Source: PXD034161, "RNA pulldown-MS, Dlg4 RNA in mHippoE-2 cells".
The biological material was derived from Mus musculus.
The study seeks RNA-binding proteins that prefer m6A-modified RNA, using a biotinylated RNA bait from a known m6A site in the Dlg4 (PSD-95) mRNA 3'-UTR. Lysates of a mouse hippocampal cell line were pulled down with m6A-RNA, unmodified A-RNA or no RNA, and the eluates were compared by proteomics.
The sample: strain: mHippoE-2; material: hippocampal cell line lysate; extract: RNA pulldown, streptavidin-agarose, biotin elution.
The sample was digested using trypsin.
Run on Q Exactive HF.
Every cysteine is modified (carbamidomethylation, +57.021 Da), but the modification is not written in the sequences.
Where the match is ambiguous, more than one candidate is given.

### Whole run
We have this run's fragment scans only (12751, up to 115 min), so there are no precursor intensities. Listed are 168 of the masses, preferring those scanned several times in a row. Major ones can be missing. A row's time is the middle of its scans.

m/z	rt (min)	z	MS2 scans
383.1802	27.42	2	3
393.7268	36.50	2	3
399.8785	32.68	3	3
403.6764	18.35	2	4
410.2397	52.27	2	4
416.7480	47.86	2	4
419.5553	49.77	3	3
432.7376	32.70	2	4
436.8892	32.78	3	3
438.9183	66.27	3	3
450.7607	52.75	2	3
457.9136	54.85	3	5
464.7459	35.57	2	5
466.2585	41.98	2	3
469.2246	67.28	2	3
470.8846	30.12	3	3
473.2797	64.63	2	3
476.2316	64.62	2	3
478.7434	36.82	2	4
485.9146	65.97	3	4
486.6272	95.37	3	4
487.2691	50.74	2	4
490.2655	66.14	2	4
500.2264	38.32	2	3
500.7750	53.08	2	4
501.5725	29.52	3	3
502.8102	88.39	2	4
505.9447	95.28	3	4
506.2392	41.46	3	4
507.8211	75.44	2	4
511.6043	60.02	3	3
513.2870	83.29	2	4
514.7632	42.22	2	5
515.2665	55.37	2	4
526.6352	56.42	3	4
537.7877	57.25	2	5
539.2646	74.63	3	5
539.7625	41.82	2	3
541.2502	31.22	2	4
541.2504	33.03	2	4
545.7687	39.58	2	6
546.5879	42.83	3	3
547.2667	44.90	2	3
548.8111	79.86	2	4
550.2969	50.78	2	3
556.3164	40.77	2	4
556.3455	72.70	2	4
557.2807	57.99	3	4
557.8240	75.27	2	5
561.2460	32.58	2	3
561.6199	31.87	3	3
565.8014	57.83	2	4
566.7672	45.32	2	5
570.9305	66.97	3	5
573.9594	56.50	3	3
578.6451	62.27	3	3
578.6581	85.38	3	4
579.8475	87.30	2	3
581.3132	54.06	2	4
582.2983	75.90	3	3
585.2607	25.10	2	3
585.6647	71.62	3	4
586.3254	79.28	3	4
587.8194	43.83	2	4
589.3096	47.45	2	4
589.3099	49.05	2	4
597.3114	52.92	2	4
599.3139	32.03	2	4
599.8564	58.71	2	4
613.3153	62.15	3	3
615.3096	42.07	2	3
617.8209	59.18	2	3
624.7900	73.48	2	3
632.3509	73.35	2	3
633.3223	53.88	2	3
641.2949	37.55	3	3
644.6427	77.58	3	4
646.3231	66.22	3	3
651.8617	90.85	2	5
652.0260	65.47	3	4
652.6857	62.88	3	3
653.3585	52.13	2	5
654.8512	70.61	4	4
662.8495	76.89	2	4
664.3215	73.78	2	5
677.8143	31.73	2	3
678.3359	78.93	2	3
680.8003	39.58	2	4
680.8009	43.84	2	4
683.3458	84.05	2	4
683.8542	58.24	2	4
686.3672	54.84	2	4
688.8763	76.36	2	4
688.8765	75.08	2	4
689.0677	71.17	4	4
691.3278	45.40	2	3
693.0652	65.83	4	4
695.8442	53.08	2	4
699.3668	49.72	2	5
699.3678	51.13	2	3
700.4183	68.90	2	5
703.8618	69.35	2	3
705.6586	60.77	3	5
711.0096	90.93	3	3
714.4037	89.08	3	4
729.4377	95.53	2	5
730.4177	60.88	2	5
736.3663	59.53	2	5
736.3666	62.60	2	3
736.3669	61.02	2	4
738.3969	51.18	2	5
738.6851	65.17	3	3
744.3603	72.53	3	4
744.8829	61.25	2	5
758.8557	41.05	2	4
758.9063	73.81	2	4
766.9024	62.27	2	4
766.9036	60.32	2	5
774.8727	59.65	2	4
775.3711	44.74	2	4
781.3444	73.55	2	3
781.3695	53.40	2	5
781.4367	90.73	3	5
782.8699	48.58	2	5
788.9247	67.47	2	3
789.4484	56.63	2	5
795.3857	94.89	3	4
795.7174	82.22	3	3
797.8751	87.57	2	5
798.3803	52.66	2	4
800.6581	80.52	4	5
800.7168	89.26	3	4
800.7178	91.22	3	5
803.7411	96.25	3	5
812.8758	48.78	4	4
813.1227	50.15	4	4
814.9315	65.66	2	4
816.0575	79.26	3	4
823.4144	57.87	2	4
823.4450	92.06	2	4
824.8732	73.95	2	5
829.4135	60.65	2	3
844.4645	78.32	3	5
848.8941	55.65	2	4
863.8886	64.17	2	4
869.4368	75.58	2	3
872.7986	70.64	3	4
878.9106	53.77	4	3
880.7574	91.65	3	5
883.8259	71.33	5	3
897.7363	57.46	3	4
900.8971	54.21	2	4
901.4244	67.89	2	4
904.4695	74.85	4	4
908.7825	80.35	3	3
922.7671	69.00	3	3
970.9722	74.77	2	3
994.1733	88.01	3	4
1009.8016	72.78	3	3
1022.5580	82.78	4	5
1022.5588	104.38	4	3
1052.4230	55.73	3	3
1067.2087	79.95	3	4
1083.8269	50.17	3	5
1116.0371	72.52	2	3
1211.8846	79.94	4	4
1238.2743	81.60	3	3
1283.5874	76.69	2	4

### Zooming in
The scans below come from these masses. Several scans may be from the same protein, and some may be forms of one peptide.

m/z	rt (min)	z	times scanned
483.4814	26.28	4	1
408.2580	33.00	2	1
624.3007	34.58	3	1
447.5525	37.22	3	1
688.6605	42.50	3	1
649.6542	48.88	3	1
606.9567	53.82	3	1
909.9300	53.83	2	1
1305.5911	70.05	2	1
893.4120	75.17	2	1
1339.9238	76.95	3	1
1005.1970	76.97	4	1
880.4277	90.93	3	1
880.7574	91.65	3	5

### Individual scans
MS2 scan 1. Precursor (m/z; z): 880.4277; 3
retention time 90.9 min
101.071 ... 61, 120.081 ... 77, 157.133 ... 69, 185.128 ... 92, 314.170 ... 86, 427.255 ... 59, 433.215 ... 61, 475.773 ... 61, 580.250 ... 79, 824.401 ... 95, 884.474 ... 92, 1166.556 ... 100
Proposed peptide: AIELLM[Oxidation]ETAEVEQN[Deamidated]GGLFIMNGSR
P(correct): 0.85
Protein: Phosphorylated adapter RNA export protein (Phax, Q9JJT9)
Identified fragments:
y11: 1166.56
y7: 824.40
b2: 185.13
b3: 314.17
imm F: 120.08
a2: 157.13
y4: 433.22
imm Q: 101.07
b4: 427.26

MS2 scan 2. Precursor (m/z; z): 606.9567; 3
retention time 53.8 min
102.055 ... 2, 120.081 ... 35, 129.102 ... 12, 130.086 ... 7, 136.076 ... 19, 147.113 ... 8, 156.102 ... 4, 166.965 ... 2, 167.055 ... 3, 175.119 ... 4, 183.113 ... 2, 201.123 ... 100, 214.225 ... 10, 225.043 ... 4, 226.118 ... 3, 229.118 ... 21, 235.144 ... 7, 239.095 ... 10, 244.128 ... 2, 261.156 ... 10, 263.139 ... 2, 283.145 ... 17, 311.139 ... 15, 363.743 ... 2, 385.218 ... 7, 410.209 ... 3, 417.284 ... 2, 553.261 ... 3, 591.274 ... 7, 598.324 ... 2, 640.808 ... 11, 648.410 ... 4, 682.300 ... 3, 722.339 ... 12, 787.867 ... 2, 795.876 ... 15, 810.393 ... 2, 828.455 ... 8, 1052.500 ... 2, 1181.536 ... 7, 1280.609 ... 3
Proposed peptide: DIFYVENQKEYENK
P(correct): 0.99
Protein: Phosphorylated adapter RNA export protein (Phax, Q9JJT9)
Identified fragments:
a2: 201.12
imm F: 120.08
b2: 229.12
imm Y: 136.08
int. FY-CO: 283.15
y12^2+: 795.88
int. FY: 311.14
y1-H2O: 129.10
y11^2+: 722.34
y10^2+: 640.81
y2: 261.16
y1: 147.11
y9: 1181.54
int. YV-CO: 235.14
y1-NH3: 130.09
y9^2+: 591.27
y5: 682.30
y10: 1280.61
y4: 553.26
int. FYV: 410.21
y6: 810.39
y8: 1052.50
imm E: 102.06
int. YV: 263.14
y2-NH3: 244.13

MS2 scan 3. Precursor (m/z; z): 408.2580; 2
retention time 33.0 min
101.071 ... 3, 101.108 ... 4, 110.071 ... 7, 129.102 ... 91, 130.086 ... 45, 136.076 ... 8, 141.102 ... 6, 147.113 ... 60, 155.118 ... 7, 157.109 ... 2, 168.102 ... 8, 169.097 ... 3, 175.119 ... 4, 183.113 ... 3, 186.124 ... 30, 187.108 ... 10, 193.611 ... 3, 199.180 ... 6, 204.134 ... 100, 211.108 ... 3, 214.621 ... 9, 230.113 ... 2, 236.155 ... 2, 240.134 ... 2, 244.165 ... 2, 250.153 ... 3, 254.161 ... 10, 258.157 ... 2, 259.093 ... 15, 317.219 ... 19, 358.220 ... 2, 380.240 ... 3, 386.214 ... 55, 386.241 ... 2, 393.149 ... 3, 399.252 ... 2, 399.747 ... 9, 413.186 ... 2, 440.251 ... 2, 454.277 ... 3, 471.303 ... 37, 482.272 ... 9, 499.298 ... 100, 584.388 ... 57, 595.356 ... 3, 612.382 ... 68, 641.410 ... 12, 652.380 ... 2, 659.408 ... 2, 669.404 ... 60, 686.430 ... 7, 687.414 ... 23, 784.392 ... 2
Proposed peptide: RTQLLGK
P(correct): 0.99
Protein: Phosphorylated adapter RNA export protein (Phax, Q9JJT9)
Identified fragments:
b4: 499.30
y2: 204.13
y1-H2O: 129.10
b5: 612.38
b6: 669.40
y1: 147.11
a5: 584.39
b3: 386.21
y1-NH3: 130.09
a4: 471.30
y2-H2O: 186.12
y3: 317.22
a6: 641.41
y2-NH3: 187.11
prec-NH3^2+: 399.75
b4-NH3: 482.27
imm K: 101.11
b5-NH3: 595.36
imm Q: 101.07
b4^2+: 250.15
prec-H2O^2+: 399.25
a3: 358.22
y6: 659.41
b6-NH3: 652.38
int. TQ: 230.11
b2: 258.16

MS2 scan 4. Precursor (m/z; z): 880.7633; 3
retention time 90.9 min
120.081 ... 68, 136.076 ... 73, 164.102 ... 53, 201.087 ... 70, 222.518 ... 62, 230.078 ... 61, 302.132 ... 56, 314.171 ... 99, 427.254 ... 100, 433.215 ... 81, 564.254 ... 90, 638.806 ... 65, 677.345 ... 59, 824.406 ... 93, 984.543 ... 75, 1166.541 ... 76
Proposed peptide: AIELLM[Oxidation]ETAEVEQN[Deamidated]GGLFIMNGSR via the M+1 peak
P(correct): 0.90
Protein: Phosphorylated adapter RNA export protein (Phax, Q9JJT9)
Identified fragments:
b4: 427.25
b3: 314.17
y7: 824.41
y5: 564.25
y4: 433.22
int. AE: 201.09
imm F: 120.08
y12-H2O^2+: 638.81
int. N[Deamidated]GG: 230.08
y6: 677.35
int. ETA: 302.13

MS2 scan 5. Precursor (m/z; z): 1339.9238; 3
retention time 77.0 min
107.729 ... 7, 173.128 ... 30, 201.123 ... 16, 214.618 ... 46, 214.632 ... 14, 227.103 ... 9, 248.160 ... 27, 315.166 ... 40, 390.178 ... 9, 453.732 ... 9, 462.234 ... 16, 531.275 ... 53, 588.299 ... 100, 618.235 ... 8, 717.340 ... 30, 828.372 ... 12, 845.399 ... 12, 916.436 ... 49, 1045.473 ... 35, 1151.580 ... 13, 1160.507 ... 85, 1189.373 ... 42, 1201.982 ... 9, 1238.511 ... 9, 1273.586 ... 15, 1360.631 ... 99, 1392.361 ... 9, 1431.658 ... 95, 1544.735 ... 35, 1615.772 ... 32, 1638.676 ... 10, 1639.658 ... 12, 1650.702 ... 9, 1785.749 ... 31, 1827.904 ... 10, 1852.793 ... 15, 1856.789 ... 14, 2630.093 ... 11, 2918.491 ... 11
Proposed peptide: SLNFQEDDDTSRETFASDTNEALASLDEAQEGPGETK
P(correct): 0.99
Protein: Phosphorylated adapter RNA export protein (Phax, Q9JJT9)
Identified fragments:
y6: 588.30
y13: 1360.63
y14: 1431.66
y11: 1160.51
y5: 531.28
y9: 916.44
b3: 315.17
y10: 1045.47
y15: 1544.74
y16: 1615.77
b15: 1785.75
a2: 173.13
y7: 717.34
y2: 248.16
b4: 462.23
b2: 201.12
y12: 1273.59
b16: 1856.79
y8-NH3: 828.37
y8: 845.40
b14: 1638.68
int. NFQ: 390.18
b21^2+: 1201.98

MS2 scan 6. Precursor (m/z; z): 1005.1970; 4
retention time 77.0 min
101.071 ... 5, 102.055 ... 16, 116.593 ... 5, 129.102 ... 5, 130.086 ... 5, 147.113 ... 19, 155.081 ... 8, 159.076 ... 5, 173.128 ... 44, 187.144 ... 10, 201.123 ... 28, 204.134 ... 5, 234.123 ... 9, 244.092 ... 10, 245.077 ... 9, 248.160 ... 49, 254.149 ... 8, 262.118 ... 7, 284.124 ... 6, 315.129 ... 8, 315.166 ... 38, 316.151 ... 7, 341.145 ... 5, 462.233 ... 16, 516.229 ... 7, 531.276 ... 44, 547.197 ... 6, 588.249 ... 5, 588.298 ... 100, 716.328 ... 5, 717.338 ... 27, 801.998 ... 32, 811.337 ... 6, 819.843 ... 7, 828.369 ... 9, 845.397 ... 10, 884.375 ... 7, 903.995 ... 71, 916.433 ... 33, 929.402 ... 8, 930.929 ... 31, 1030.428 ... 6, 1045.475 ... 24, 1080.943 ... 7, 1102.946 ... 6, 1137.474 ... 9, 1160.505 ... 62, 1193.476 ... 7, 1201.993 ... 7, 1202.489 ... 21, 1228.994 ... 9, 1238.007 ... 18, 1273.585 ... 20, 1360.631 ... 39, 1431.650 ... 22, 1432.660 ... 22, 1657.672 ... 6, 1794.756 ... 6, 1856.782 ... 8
Same neutral mass as scan 5, in a different charge state and at about the same time. Recurring here: scan 5's y7, y8, y9, y10, y11, y12, y13 and y14.
Proposed peptide: SLNFQEDDDTSRETFASDTNEALASLDEAQEGPGETK
P(correct): 0.99
Protein: Phosphorylated adapter RNA export protein (Phax, Q9JJT9)
Identified fragments:
y6: 588.30
y11: 1160.51
y2: 248.16
y5: 531.28
a2: 173.13
y13: 1360.63
b3: 315.17
y9: 916.43
b2: 201.12
y7: 717.34
y10: 1045.48
y14 13C: 1432.66
y14: 1431.65
y12: 1273.59
y1: 147.11
b4: 462.23
imm E: 102.06
int. NE: 244.09
y8: 845.40
int. NF-CO: 234.12
y8-NH3: 828.37
int. ED: 245.08
b20^2+: 1137.47
b22-NH3^2+: 1228.99
int. NEA: 315.13
b16: 1856.78
int. GP: 155.08
b21-NH3^2+: 1193.48
b14^2+: 819.84
int. NF: 262.12
int. SLD: 316.15
b21^2+: 1201.99
b15-H2O^2+: 884.38
int. EGP: 284.12
b14-NH3^2+: 811.34
y14^2+: 716.33
imm Q: 101.07
int. EGPG: 341.15
y1-H2O: 129.10
int. AS: 159.08
y1-NH3: 130.09

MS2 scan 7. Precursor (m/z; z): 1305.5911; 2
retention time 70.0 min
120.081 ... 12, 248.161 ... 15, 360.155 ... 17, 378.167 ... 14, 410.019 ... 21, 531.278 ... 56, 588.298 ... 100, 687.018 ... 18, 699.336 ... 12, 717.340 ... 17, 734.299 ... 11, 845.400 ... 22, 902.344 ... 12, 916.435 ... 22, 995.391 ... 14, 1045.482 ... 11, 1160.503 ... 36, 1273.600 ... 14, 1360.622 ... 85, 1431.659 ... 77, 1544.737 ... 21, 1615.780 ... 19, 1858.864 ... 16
Against scan 5, the neutral mass is about 1407.58 Da lighter. Shared peaks include scan 5's y9, y10, y11, y12, y13, y14, y15 and y16. Shifted by that mass: scan 5's b15 to 378.17 (b3 here).
Proposed peptide: ETFASDTNEALASLDEAQEGPGETK
P(correct): 0.99
Protein: Phosphorylated adapter RNA export protein (Phax, Q9JJT9)
Identified fragments:
y6: 588.30
y13: 1360.62
y14: 1431.66
y5: 531.28
y11: 1160.50
y8: 845.40
y9: 916.44
y15: 1544.74
y16: 1615.78
b3-H2O: 360.16
y7: 717.34
y18: 1858.86
y2: 248.16
b9: 995.39
y12: 1273.60
b3: 378.17
imm F: 120.08
y7-H2O: 699.34
y10: 1045.48
b7-H2O: 734.30

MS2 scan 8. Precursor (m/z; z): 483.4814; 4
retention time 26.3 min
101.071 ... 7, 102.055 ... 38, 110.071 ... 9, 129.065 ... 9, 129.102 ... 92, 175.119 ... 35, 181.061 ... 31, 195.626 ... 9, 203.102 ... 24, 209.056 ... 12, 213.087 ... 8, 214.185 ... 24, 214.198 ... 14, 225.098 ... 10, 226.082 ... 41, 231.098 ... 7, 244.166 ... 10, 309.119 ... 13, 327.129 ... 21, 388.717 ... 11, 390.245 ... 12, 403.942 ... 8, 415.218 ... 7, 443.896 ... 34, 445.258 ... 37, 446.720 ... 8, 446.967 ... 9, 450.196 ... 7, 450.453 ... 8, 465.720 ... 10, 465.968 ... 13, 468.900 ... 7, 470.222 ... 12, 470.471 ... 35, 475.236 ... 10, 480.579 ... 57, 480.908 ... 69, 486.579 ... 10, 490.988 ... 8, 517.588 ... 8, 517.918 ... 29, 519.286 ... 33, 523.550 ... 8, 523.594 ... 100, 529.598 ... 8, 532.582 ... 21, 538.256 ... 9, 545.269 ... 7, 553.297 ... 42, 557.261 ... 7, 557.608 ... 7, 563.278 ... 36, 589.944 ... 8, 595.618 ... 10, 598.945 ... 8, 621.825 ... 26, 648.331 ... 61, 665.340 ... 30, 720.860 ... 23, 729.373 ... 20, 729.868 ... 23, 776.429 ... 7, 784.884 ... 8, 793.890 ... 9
Proposed peptide: ENTEQSHSEIKEESKR
P(correct): 0.99
Protein: Rho GTPase-activating protein 21 (Arhgap21, Q6DFV3)
Identified fragments:
y5: 648.33
y9^2+: 553.30
b2-H2O: 226.08
a1: 102.06
y7^2+: 445.26
y14^3+: 563.28
y1: 175.12
y11^3+: 443.90
y4: 519.29
y11^2+: 665.34
y10^2+: 621.83
int. TE-CO: 203.10
y12^2+ 13C: 729.87
y12-NH3^2+: 720.86
b3-H2O: 327.13
y12^2+: 729.37
y3: 390.25
y6^2+: 388.72
int. SH: 225.10
y12^3+: 486.58
y13^2+: 793.89
imm H: 110.07
y3^2+: 195.63
int. TE-H2O: 213.09
y13^3+: 529.60
y13-H2O^2+: 784.88
int. TE: 231.10
y6: 776.43
imm Q: 101.07

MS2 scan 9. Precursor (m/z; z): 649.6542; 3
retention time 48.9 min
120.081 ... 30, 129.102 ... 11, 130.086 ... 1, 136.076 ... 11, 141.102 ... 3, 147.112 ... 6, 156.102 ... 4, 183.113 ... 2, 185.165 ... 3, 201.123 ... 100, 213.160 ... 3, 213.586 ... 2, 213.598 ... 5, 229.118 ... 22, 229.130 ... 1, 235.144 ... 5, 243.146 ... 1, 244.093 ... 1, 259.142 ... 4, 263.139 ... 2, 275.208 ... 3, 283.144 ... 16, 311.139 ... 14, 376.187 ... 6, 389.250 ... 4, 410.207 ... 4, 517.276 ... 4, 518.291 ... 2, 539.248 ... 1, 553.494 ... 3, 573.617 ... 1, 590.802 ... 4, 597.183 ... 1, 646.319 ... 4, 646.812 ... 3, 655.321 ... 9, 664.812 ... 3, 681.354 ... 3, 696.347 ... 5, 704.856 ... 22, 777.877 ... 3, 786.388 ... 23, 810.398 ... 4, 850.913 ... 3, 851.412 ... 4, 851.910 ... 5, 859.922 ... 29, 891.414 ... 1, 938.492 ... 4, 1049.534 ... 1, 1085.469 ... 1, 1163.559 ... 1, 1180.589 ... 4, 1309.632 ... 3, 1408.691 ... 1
Compared with scan 2, the neutral mass is about 128.09 Da heavier. Shared peaks include scan 2's b2 and y1. Shifted by that mass: that scan's y2 to 389.25 (y3 here), y4 to 681.35 (y5 here), y5 to 810.40 (y6 here), y6 to 938.49 (y7 here), y8 to 1180.59 (y9 here).
Proposed peptide: DIFYVENQKEYENKK
P(correct): 0.99
Protein: Phosphorylated adapter RNA export protein (Phax, Q9JJT9)
Identified fragments:
a2: 201.12
imm F: 120.08
y13^2+: 859.92
y12^2+: 786.39
b2: 229.12
y11^2+: 704.86
int. FY-CO: 283.14
int. FY: 311.14
imm Y: 136.08
y1-H2O: 129.10
y10^2+: 655.32
y1: 147.11
b3: 376.19
y13-NH3^2+ 13C: 851.91
y11-NH3^2+: 696.35
int. YV-CO: 235.14
y13-NH3^2+: 851.41
y6: 810.40
y9: 1180.59
y9^2+: 590.80
y10-H2O^2+: 646.32
y7: 938.49
int. FYV: 410.21
y3: 389.25
y5: 681.35
y12-NH3^2+: 777.88
y10-NH3^2+: 646.81
y10: 1309.63
y2: 275.21
y13-H2O^2+: 850.91
int. YV: 263.14
y4: 518.29
y13^3+: 573.62
y9-NH3: 1163.56
b4: 539.25
y8-NH3: 1049.53
y1-NH3: 130.09
y11: 1408.69
int. EN: 244.09
int. NK: 243.15

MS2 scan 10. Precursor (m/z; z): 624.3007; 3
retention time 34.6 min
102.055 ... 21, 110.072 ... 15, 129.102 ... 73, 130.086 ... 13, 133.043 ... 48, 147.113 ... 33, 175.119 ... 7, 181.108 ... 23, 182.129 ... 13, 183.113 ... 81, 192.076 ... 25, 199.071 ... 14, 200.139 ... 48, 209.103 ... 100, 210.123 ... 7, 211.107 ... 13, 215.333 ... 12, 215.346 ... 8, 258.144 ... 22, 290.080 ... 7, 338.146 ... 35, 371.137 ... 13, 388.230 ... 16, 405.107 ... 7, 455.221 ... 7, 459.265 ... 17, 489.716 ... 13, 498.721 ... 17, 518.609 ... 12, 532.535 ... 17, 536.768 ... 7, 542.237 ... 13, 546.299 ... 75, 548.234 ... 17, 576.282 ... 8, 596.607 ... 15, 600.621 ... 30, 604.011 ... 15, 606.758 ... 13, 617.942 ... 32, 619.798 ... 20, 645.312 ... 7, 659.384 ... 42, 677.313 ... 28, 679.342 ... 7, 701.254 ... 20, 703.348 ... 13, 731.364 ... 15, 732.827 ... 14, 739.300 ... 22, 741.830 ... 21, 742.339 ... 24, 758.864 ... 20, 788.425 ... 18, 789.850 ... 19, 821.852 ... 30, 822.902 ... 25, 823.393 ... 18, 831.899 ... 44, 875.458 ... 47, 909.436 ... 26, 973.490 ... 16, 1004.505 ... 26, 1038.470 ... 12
Proposed peptide: AHEQSADKESELSAVNR
P(correct): 0.99
Protein: Rho GTPase-activating protein 21 (Arhgap21, Q6DFV3)
Identified fragments:
b2: 209.10
y5: 546.30
y8: 875.46
y15^2+: 831.90
y6: 659.38
b3: 338.15
y16^3+: 600.62
y9: 1004.51
y15-H2O^2+: 822.90
b14^2+: 742.34
a2: 181.11
b7: 739.30
int. KE: 258.14
imm E: 102.06
y14-NH3^2+: 758.86
y7: 788.43
y15-NH3^2+: 823.39
b9^2+: 498.72
y4: 459.27
y3: 388.23
imm H: 110.07
y13^2+: 703.35
b9-H2O^2+: 489.72
b10^2+: 542.24
b11^2+: 606.76
y1: 175.12

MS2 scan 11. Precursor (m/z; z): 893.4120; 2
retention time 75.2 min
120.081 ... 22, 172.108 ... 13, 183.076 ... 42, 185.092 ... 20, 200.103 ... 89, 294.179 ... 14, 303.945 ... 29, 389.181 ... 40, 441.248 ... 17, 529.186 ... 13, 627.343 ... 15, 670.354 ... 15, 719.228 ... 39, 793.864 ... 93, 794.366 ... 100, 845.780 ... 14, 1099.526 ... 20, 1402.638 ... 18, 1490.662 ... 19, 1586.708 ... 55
Proposed peptide: AQPSSSEDELDSVFFK
P(correct): 0.90
Protein: Rho GTPase-activating protein 21 (Arhgap21, Q6DFV3)
Identified fragments:
y14^2+ 13C: 794.37
y14^2+: 793.86
b2: 200.10
y14: 1586.71
b2-NH3: 183.08
imm F: 120.08
int. PS: 185.09
y9: 1099.53
y12: 1402.64
y3: 441.25
y5: 627.34
y2: 294.18
a2: 172.11

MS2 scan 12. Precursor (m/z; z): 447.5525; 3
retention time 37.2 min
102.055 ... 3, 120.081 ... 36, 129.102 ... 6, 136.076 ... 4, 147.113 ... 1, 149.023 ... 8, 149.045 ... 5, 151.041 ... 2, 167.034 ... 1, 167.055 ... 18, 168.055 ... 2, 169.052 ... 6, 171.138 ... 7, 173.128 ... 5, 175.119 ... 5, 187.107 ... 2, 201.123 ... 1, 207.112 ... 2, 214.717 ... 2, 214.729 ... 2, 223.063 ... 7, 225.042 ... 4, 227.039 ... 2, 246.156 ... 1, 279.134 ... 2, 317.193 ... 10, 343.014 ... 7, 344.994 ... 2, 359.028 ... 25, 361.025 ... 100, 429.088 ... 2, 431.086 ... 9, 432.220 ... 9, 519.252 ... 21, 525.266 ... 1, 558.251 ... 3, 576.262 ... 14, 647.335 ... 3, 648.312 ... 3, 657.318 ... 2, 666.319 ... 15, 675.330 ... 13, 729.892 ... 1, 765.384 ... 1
Proposed peptide: KGSSSEVFSDAAR
P(correct): 0.99
Protein: Rho GTPase-activating protein 21 (Arhgap21, Q6DFV3)
Identified fragments:
imm F: 120.08
y5: 519.25
y6: 666.32
b6: 576.26
b7: 675.33
y3: 317.19
y4: 432.22
y1: 175.12
imm E: 102.06
a7: 647.34
b6-H2O: 558.25
y6-H2O: 648.31
b7-H2O: 657.32
y7: 765.38
y2: 246.16

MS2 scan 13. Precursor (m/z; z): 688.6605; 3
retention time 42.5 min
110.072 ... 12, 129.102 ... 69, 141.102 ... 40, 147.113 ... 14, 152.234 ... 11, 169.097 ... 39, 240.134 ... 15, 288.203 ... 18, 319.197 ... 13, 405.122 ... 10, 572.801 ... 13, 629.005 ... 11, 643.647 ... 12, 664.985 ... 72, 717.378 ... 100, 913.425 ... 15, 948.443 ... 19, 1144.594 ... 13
Proposed peptide: APADDM[Oxidation]FGVGNQKPTAETAK
P(correct): 0.90
Protein: Rho GTPase-activating protein 21 (Arhgap21, Q6DFV3)
Identified fragments:
y7: 717.38
y19^3+: 664.99
y1-H2O: 129.10
a2: 141.10
b2: 169.10
y18^2+: 948.44
b3: 240.13
y1: 147.11
y3: 319.20
y11^2+: 572.80
y11: 1144.59

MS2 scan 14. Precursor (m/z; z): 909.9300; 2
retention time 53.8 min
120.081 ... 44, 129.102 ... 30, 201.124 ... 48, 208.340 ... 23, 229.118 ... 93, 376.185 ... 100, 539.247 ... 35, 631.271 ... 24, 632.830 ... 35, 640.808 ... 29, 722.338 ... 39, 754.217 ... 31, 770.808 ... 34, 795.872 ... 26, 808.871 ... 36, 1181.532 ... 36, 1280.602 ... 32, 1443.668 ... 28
The same neutral mass as scan 2, at another charge and at about the same time. Recurring here: that scan's b2, y9, y10, y10^2+, y11^2+ and y12^2+.
Proposed peptide: DIFYVENQKEYENK
P(correct): 0.90
Protein: Phosphorylated adapter RNA export protein (Phax, Q9JJT9)
Identified fragments:
b3: 376.19
b2: 229.12
a2: 201.12
imm F: 120.08
y11^2+: 722.34
y9: 1181.53
b4: 539.25
y10: 1280.60
y1-H2O: 129.10
y10^2+: 640.81
y11: 1443.67
y12^2+: 795.87

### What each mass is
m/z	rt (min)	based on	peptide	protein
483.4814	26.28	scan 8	ENTEQSHSEIKEESKR	Arhgap21
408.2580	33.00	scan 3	RTQLLGK	Phax
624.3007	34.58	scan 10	AHEQSADKESELSAVNR	Arhgap21
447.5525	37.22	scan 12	KGSSSEVFSDAAR	Arhgap21
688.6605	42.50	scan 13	APADDM[Oxidation]FGVGNQKPTAETAK	Arhgap21
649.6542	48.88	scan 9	DIFYVENQKEYENKK	Phax
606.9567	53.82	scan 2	DIFYVENQKEYENK	Phax
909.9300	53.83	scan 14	DIFYVENQKEYENK	Phax
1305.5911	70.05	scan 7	ETFASDTNEALASLDEAQEGPGETK	Phax
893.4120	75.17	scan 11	AQPSSSEDELDSVFFK	Arhgap21
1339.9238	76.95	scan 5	SLNFQEDDDTSRETFASDTNEALASLDEAQEGPGETK	Phax
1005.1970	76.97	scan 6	SLNFQEDDDTSRETFASDTNEALASLDEAQEGPGETK	Phax
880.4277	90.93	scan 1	AIELLM[Oxidation]ETAEVEQN[Deamidated]GGLFIMNGSR	Phax
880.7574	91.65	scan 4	AIELLM[Oxidation]ETAEVEQN[Deamidated]GGLFIMNGSR via the M+1 peak	Phax

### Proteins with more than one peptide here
- Scans 1, 2, 3, 4, 5, 6, 7, 9 and 14: 6 peptides of Phosphorylated adapter RNA export protein (Phax, Q9JJT9). These scans cover residues 249-272, 297-311, 317-323 and 331-367 of its 385 residues.
- Scans 8, 10, 11, 12 and 13: 5 peptides of Rho GTPase-activating protein 21 (Arhgap21, Q6DFV3). These scans cover residues 916-928, 1422-1437, 1439-1454, 1762-1781 and 1808-1824 of its 1945 residues.